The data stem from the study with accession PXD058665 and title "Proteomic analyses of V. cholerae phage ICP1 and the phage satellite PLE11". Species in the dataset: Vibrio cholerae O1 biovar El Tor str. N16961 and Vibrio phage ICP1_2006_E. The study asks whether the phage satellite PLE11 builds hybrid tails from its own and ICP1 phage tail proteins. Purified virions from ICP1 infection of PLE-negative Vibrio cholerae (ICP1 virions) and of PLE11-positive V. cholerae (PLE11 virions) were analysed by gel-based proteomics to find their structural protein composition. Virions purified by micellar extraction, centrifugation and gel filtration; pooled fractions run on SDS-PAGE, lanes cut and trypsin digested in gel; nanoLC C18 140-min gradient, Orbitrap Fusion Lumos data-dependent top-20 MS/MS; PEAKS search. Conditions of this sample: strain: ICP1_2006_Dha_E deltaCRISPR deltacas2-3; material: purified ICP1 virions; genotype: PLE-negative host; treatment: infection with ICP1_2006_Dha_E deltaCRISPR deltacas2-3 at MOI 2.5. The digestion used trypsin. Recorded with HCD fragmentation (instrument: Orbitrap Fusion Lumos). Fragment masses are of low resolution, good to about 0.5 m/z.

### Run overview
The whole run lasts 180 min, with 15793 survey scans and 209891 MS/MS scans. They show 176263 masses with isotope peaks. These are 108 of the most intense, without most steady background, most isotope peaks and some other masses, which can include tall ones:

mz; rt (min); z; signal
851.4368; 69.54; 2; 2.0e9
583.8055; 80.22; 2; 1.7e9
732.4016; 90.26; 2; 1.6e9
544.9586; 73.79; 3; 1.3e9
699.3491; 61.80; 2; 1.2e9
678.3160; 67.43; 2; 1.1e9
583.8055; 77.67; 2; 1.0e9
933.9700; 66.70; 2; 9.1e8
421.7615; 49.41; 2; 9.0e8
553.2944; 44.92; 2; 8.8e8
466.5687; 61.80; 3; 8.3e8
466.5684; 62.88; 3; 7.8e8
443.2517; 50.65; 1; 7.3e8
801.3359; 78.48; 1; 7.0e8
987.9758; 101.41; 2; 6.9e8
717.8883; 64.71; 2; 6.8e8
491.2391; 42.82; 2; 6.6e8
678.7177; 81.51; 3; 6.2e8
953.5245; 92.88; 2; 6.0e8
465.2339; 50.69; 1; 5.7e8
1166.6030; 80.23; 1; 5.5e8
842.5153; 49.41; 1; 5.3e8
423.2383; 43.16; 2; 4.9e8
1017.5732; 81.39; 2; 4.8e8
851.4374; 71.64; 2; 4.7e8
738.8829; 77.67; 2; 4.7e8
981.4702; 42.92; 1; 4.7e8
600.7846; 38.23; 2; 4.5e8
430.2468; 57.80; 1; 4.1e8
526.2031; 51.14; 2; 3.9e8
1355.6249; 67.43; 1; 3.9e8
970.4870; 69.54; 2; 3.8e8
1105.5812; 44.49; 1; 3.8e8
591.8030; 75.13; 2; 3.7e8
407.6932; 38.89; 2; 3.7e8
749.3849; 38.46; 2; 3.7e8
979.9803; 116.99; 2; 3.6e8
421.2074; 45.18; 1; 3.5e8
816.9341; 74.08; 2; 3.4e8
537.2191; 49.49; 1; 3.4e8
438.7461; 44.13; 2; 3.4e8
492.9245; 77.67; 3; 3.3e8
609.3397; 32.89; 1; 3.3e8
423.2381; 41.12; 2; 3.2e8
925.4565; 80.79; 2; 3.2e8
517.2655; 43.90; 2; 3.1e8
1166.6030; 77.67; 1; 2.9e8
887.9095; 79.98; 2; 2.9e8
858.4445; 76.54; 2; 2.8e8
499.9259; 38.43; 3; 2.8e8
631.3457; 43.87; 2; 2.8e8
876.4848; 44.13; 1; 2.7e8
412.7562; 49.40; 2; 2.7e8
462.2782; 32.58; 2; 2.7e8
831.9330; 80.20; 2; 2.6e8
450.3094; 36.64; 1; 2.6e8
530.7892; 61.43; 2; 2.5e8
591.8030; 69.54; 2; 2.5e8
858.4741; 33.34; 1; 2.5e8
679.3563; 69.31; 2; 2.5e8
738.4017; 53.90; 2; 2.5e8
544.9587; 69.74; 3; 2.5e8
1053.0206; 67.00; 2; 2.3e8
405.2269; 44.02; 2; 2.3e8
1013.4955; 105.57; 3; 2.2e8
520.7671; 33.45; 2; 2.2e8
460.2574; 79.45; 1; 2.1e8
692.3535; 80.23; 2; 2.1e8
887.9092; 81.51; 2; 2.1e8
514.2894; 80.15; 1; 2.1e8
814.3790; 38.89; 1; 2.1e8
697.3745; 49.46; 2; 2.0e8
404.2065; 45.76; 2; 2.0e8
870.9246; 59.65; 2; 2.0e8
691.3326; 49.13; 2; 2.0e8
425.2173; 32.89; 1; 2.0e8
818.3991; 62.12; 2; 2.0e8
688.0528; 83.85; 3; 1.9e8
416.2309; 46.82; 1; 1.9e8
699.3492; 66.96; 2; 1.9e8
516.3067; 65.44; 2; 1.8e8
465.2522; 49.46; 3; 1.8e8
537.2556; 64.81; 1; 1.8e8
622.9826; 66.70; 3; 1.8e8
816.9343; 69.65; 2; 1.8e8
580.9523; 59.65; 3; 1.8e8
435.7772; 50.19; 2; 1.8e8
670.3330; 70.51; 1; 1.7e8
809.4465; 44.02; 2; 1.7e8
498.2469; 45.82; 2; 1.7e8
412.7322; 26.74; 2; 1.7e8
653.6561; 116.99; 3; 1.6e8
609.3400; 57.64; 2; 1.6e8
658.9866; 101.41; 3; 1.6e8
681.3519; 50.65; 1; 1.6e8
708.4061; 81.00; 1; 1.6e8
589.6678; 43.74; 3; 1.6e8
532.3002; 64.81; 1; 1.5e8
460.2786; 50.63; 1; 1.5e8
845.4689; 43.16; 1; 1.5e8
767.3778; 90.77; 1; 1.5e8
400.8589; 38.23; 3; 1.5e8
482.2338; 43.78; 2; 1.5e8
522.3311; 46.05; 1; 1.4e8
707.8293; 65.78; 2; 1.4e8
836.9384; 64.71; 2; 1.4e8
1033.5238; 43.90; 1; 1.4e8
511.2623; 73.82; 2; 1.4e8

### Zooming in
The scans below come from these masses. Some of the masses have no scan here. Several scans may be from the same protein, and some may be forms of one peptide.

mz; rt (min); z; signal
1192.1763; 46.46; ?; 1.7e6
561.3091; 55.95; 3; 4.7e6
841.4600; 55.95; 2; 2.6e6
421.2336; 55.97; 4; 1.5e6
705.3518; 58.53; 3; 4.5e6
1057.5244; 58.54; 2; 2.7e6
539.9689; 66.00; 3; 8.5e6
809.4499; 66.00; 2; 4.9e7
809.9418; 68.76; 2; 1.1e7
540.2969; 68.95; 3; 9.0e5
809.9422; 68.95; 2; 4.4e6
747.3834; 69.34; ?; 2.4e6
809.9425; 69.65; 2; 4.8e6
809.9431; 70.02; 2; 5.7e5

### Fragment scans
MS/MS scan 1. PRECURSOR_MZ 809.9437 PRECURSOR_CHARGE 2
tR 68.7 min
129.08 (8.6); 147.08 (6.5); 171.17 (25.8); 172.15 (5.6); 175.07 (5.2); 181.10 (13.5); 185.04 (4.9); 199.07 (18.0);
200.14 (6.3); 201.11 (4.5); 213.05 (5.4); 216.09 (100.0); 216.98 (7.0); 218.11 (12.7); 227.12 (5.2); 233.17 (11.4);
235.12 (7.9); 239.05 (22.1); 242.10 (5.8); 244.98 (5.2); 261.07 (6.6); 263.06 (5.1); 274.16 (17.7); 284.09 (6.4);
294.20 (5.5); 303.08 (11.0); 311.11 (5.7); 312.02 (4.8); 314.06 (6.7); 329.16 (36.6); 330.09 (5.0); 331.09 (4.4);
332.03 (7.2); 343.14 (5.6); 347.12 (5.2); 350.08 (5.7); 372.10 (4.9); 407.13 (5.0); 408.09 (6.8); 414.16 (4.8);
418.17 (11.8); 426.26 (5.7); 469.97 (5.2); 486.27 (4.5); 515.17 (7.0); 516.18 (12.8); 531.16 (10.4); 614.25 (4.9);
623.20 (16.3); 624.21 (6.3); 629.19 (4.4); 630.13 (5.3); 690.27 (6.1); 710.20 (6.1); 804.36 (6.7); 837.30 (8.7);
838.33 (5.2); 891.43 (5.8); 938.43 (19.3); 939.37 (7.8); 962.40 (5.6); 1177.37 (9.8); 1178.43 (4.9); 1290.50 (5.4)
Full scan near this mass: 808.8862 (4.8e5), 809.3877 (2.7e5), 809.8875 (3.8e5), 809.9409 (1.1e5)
Proposed sequence: SQILSQASSSVLAQ(deam)AK
Chance of being right: 99%
Source protein: Flagellin D (flaD, P0C6C6, Vibrio cholerae)
Assignments: 147.08 [y1 +K], 218.11 [y2 +A], 347.12 [y3 +Q(deam)], 418.17 [y4 +A], 531.16 [y5 +L], 804.36 [y8 +SSV], 891.43 [y9 +S], 962.40 [y10 +A], 1177.37 [y12 +SQ], 216.09 [b2 +SQ], 329.16 [b3 +I], 129.08 [y1-18], 199.07 [b2-17], 311.11 [b3-18], 414.16 [a4], 1178.43 [y12 M+1]

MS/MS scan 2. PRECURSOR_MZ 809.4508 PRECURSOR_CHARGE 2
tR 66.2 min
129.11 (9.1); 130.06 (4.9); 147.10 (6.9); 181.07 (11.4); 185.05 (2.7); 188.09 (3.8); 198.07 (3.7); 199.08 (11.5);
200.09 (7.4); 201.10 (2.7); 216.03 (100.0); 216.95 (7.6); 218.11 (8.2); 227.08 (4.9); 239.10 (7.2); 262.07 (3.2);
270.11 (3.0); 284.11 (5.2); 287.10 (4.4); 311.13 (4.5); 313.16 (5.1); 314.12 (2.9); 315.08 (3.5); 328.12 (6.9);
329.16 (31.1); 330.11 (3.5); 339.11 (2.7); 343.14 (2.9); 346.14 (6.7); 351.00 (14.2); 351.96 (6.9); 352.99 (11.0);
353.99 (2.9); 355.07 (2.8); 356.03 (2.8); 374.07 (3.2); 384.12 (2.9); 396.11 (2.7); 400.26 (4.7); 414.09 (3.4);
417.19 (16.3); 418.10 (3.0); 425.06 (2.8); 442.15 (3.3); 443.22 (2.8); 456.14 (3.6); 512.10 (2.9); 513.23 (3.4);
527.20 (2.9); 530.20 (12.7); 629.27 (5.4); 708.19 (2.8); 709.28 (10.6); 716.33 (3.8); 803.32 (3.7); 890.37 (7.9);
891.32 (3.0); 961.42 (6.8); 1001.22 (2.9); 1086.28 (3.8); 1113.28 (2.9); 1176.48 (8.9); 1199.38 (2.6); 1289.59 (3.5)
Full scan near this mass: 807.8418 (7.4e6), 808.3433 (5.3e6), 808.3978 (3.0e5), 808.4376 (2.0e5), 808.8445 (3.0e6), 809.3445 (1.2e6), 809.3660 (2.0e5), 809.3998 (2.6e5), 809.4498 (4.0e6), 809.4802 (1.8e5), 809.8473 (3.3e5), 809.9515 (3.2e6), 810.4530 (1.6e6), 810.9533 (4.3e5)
Compared with scan 1, the neutral mass is about 0.99 Da lighter. Recurring here: scan 1's b2, b3, y1 and y2.
Proposed sequence: SQILSQASSSVLAQAK
Chance of being right: 99%
Source protein: Flagellin D (flaD, P0C6C6, Vibrio cholerae)
Assignments: 147.10 [y1 +K], 218.11 [y2 +A], 346.14 [y3 +Q], 417.19 [y4 +A], 530.20 [y5 +L], 716.33 [y7 +SV], 803.32 [y8 +S], 890.37 [y9 +S], 1176.48 [y12 +SQA], 1289.59 [y13 +L], 216.03 [b2 +SQ], 329.16 [b3 +I], 442.15 [b4 +L], 129.11 [y1-18], 328.12 [y3-18], 513.23 [y5-17], 198.07 [b2-18], 199.08 [b2-17], 311.13 [b3-18], 188.09 [a2], 418.10 [y4 M+1], 891.32 [y9 M+1]

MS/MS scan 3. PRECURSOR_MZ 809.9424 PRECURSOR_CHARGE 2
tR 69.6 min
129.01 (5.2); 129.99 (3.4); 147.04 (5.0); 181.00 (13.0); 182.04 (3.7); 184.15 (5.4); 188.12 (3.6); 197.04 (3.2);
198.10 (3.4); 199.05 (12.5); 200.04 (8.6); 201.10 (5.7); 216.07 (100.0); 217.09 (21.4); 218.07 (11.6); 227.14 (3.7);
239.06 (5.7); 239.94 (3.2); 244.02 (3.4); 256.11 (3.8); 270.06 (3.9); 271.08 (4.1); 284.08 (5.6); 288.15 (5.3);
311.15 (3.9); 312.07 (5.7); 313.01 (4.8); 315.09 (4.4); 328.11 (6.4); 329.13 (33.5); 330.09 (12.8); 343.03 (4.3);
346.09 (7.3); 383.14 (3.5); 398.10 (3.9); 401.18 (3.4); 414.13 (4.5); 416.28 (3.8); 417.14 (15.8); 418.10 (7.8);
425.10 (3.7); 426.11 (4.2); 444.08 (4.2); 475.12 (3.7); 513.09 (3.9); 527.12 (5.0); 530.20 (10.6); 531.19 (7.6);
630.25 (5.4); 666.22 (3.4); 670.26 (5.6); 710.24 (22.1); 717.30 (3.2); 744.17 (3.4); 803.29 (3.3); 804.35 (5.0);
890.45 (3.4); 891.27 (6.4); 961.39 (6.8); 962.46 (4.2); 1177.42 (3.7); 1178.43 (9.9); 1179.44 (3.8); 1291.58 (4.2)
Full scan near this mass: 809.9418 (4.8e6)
The same precursor as scan 1. Recurring here: scan 1's b2, b3, y1, y2, y4, y5, y8 and y12.
Proposed sequence: SQILSQASSSVLAQ(deam)AK
Chance of being right: 55%
Competing matches: anything else (confidence 45%)
Source protein: Flagellin D (flaD, P0C6C6, Vibrio cholerae), if the peptide is right
Assignments: 147.04 [y1 +K], 218.07 [y2 +A], 418.10 [y4 +AQ(deam)], 531.19 [y5 +L], 630.25 [y6 +V], 717.30 [y7 +S], 804.35 [y8 +S], 1177.42 [y12], 216.07 [b2 +SQ], 329.13 [b3 +I], 129.01 [y1-18], 401.18 [y4-17], 198.10 [b2-18], 199.05 [b2-17], 311.15 [b3-18], 312.07 [b3-17], 425.10 [b4-17], 710.24 [b7-18], 188.12 [a2], 414.13 [a4], 961.39 [a10]

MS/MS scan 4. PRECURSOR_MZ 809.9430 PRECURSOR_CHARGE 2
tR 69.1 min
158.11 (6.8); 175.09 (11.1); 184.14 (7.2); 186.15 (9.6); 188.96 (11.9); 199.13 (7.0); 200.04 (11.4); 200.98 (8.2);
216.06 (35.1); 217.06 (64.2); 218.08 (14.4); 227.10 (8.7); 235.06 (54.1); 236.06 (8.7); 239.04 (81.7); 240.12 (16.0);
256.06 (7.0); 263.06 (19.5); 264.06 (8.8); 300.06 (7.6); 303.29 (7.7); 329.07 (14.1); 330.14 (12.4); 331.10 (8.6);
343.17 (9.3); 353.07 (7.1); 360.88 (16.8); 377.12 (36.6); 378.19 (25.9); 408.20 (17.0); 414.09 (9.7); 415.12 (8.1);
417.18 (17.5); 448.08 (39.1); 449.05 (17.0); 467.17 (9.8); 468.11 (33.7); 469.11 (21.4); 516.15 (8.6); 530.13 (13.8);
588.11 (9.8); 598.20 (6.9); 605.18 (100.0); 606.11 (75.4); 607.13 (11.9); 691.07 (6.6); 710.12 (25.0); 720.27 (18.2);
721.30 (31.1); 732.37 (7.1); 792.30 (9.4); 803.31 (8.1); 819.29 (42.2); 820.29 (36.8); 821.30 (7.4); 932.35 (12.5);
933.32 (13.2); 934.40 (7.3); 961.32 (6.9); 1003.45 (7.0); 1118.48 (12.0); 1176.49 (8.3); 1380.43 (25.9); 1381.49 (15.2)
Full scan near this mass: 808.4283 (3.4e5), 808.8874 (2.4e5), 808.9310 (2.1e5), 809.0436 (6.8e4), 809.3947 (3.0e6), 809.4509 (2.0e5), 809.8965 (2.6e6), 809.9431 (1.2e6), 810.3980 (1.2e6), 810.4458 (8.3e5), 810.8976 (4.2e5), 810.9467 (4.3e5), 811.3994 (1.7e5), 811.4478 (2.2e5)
Compared with scan 2, the neutral mass is about 0.98 Da heavier. The peaks in common include that scan's y4, y8 and y12.
Proposed sequence: SQ(deam)ILSQASSSVLAQAK
Chance of being right: 75%
Competing matches: anything else (confidence 25%)
Source protein: Flagellin D (flaD, P0C6C6, Vibrio cholerae), if the peptide is right
Assignments: 417.18 [y4], 803.31 [y8], 961.32 [y10 +AS], 1176.49 [y12 +SQ], 217.06 [b2 +SQ(deam)], 329.07 [y3-17], 199.13 [b2-18], 188.96 [a2], 200.04 [b2-17 or y2-18], 530.13 [b5 or y5]

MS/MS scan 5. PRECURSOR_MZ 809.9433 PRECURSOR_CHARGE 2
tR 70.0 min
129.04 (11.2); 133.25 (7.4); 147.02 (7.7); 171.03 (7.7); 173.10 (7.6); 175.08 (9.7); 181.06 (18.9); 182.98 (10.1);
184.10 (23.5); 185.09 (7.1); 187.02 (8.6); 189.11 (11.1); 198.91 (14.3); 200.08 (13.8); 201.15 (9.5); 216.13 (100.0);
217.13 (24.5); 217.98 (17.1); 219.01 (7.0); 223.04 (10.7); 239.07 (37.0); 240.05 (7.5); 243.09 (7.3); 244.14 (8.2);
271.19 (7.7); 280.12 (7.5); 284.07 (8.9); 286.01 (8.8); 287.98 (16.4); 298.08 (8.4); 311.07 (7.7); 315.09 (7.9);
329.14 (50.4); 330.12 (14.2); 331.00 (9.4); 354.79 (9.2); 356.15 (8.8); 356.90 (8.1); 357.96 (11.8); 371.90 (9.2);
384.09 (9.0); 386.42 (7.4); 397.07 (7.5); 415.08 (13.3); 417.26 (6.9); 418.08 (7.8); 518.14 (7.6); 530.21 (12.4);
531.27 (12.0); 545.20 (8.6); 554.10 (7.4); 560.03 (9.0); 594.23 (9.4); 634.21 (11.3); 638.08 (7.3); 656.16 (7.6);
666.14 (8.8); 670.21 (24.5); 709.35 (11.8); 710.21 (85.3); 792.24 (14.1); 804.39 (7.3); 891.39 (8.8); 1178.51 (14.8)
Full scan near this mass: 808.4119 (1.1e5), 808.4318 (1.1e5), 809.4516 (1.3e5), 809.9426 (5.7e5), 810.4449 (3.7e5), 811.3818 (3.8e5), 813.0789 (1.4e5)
The same precursor as scan 1. Shared peaks include scan 1's b2, b3, y1, y4, y8 and y9.
Proposed sequence: SQILSQASSSVLAQ(deam)AK
Chance of being right: 95%
Source protein: Flagellin D (flaD, P0C6C6, Vibrio cholerae)
Assignments: 147.02 [y1 +K], 418.08 [y4 +AQ(deam)A], 804.39 [y8], 891.39 [y9 +S], 216.13 [b2 +SQ], 329.14 [b3 +I], 129.04 [y1-18], 198.91 [b2-17], 311.07 [b3-18], 710.21 [b7-18]

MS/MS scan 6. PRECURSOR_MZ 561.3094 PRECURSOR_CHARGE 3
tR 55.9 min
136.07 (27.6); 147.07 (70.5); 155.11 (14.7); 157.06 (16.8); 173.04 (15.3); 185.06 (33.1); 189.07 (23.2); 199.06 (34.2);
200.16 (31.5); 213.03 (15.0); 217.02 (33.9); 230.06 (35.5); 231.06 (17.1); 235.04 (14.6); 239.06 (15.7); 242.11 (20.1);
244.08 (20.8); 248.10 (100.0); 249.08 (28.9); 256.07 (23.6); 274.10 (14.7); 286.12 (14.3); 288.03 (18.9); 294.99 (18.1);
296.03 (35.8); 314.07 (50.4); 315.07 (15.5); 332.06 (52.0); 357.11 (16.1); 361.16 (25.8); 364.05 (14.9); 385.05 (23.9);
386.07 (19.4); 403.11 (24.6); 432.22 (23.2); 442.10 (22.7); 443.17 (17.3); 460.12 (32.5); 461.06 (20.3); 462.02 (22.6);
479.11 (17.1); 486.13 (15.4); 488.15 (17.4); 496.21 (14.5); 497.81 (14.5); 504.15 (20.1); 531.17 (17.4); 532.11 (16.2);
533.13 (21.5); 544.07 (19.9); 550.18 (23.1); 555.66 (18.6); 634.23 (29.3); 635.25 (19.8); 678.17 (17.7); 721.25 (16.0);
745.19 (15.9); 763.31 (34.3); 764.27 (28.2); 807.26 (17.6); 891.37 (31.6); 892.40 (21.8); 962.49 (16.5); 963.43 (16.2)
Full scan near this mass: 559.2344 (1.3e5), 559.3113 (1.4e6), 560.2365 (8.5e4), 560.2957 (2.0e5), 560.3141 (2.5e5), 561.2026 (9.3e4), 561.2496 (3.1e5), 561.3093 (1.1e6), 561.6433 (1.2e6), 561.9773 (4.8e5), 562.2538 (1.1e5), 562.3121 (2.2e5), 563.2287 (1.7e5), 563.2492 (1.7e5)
Proposed sequence: IKDTDFAKETTALTK
Chance of being right: 99%
Source protein: Flagellin D (flaD, P0C6C6, Vibrio cholerae) (or a close relative)
Assignments: 147.07 [y1 +K], 248.10 [y2 +T], 361.16 [y3 +L], 432.22 [y4 +A], 217.02 [y4(2+)], 533.13 [y5 +T], 634.23 [y6 +T], 763.31 [y7 +E], 891.37 [y8 +K], 962.49 [y9 +A], 721.25 [y13(2+)], 242.11 [b2 +IK], 357.11 [b3 +D], 460.12 [b8(2+)], 230.06 [b4(2+) or y2-18], 892.40 [y8 M+1]

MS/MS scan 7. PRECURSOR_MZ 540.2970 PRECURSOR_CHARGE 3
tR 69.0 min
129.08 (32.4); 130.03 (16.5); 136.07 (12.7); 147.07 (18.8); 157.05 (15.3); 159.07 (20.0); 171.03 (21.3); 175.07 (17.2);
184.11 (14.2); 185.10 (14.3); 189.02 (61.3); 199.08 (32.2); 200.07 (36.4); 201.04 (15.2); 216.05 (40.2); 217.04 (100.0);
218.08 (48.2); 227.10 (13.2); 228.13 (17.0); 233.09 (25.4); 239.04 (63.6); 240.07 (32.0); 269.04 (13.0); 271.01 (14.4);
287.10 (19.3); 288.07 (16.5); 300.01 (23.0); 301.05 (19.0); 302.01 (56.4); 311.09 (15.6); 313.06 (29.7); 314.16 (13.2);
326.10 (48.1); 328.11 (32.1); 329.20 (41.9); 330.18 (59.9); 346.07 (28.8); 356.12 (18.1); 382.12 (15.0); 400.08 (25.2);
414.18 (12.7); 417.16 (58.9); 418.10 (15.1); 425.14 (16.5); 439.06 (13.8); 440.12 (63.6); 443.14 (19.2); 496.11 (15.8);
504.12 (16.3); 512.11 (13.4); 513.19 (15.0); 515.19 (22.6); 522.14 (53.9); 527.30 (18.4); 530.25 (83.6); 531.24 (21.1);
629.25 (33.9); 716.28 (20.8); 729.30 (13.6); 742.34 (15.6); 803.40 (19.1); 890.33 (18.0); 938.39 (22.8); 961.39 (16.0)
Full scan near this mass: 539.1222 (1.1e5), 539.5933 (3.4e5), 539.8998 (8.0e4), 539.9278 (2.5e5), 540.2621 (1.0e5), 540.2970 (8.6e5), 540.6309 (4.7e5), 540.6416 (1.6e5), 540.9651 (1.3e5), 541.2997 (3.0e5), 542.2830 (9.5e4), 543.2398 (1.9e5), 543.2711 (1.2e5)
Compared with scan 2, the neutral mass is about 0.98 Da heavier. The peaks in common include that scan's y1, y2, y3, y4, y7, y8 and y9.
Proposed sequence: SQ(deam)ILSQASSSVLAQAK
Chance of being right: 65%
Competing matches: SQILSQ(deam)ASSSVLAQAK (confidence 25%)
Source protein: Flagellin D (flaD, P0C6C6, Vibrio cholerae)
Assignments (best match): 147.07 [y1 +K], 218.08 [y2 +A], 346.07 [y3 +Q], 417.16 [y4 +A], 629.25 [y6 +VL], 716.28 [y7 +S], 803.40 [y8 +S], 890.33 [y9 +S], 961.39 [y10 +A], 217.04 [b2 +SQ(deam)], 330.18 [b3 +I], 443.14 [b4 +L], 729.30 [b7 +SQA], 129.08 [y1-18], 200.07 [y2-18], 328.11 [y3-18], 313.06 [b3-17], 425.14 [b4-18], 189.02 [a2], 302.01 [a3], 513.19 [b5-17 or y5-17], 530.25 [y5 or b5], 418.10 [y4 M+1]

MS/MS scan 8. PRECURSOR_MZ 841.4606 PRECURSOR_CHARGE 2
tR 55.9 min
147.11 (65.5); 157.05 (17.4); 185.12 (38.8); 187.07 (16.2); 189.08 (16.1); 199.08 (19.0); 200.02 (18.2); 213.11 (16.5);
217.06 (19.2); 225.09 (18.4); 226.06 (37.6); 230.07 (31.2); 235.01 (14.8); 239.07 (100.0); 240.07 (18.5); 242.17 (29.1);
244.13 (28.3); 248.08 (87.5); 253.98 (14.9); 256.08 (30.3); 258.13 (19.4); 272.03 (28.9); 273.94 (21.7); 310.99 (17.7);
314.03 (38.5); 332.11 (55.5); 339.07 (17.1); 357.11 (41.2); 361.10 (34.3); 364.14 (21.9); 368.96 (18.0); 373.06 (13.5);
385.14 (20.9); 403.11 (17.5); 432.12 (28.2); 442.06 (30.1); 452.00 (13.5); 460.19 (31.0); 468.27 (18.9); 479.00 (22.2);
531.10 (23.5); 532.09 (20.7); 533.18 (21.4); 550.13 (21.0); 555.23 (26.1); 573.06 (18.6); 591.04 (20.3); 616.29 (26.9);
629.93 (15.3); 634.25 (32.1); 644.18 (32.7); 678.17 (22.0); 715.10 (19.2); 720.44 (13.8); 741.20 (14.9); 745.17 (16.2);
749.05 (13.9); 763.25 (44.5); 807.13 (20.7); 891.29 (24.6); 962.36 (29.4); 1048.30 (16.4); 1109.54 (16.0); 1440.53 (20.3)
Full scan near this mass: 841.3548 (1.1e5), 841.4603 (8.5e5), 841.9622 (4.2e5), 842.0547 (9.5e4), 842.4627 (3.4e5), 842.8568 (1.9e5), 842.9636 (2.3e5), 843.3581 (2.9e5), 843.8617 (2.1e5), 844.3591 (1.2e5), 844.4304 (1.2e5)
Same neutral mass as scan 6, at another charge and at about the same time. Recurring here: that scan's y1, y2, y3, y4, y5, y6, y7 and y9.
Proposed sequence: IKDTDFAKETTALTK
Chance of being right: 99%
Source protein: Flagellin D (flaD, P0C6C6, Vibrio cholerae) (or a close relative)
Assignments: 147.11 [y1 +K], 248.08 [y2 +T], 361.10 [y3 +L], 432.12 [y4 +A], 533.18 [y5 +T], 634.25 [y6 +T], 763.25 [y7 +E], 962.36 [y9 +AK], 1109.54 [y10 +F], 1440.53 [y13 +DTD], 242.17 [b2 +IK], 357.11 [b3 +D], 573.06 [b5 +TD], 460.19 [b8(2+) +FAK], 1048.30 [b9 +E], 230.07 [y2-18], 616.29 [y6-18], 225.09 [b2-17], 339.07 [b3-18], 555.23 [b5-18 or y10(2+)], 891.29 [y8 or a8]

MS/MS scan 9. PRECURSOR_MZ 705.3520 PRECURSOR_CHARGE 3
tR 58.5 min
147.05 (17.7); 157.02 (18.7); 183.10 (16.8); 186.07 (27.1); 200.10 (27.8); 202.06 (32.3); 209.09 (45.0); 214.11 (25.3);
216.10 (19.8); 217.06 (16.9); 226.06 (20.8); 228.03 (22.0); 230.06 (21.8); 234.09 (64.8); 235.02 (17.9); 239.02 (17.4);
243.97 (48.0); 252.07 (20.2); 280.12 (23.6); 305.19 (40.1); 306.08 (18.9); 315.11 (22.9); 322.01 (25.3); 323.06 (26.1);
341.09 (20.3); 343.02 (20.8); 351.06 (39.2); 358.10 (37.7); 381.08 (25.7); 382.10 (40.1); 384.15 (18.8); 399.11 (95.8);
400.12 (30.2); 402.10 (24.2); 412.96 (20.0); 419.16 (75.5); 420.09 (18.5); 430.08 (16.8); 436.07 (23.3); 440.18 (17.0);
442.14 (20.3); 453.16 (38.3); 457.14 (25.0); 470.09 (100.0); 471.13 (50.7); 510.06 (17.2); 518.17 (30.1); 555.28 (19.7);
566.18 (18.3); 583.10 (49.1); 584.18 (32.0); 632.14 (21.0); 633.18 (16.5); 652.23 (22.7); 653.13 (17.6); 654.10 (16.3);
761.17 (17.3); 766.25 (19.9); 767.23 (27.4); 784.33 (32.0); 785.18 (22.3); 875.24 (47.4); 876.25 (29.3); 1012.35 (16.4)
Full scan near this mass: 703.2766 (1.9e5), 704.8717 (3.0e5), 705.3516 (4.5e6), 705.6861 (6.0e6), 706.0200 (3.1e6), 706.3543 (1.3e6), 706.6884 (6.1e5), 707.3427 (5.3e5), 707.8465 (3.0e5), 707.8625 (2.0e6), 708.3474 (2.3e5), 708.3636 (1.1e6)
Proposed sequence: FNHAISNLDNINENVNASK
Chance of being right: 99%
Source protein: Flagellin D (flaD, P0C6C6, Vibrio cholerae)
Assignments: 147.05 [y1 +K], 234.09 [y2 +S], 305.19 [y3 +A], 419.16 [y4 +N], 518.17 [y5 +V], 632.14 [y6 +N], 761.17 [y7 +E], 875.24 [y8 +N], 399.11 [b3 +FNH], 200.10 [b3(2+)], 470.09 [b4 +A], 583.10 [b5 +I], 784.33 [b7 +SN], 1012.35 [b9 +LD], 216.10 [y2-18], 402.10 [y4-17], 243.97 [b2-18], 382.10 [b3-17], 453.16 [b4-17], 566.18 [b5-17], 652.23 [b6-18], 767.23 [b7-17], 381.08 [b3-18 or y7(2+)], 766.25 [y14(2+) or b7-18], 400.12 [b3 M+1], 420.09 [y4 M+1], 876.25 [y8 M+1]

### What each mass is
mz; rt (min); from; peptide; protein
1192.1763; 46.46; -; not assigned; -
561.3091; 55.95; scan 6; IKDTDFAKETTALTK; flaD (or a close relative)
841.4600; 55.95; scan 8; IKDTDFAKETTALTK; flaD (or a close relative)
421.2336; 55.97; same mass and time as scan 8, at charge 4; IKDTDFAKETTALTK; flaD (or a close relative)
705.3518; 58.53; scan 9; FNHAISNLDNINENVNASK; flaD
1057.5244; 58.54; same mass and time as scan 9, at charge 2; FNHAISNLDNINENVNASK; flaD
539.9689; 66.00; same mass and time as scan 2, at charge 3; SQILSQASSSVLAQAK; flaD
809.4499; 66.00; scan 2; SQILSQASSSVLAQAK; flaD
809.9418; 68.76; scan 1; SQILSQASSSVLAQ(deam)AK; flaD
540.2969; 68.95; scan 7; SQ(deam)ILSQASSSVLAQAK (site uncertain); flaD
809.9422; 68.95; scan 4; SQ(deam)ILSQASSSVLAQAK (uncertain); flaD, if the peptide is right
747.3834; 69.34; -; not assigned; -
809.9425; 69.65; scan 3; SQILSQASSSVLAQ(deam)AK (uncertain); flaD, if the peptide is right
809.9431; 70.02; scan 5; SQILSQASSSVLAQ(deam)AK; flaD

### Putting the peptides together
- Scans 1, 2, 5, 6, 7, 8 and 9: 3 peptides of Flagellin D (flaD, P0C6C6, Vibrio cholerae). These scans cover residues 315-333 and 336-366 of its 377 residues. 1 of the peptides could also come from a close relative. Scans 3 and 4 may belong here too.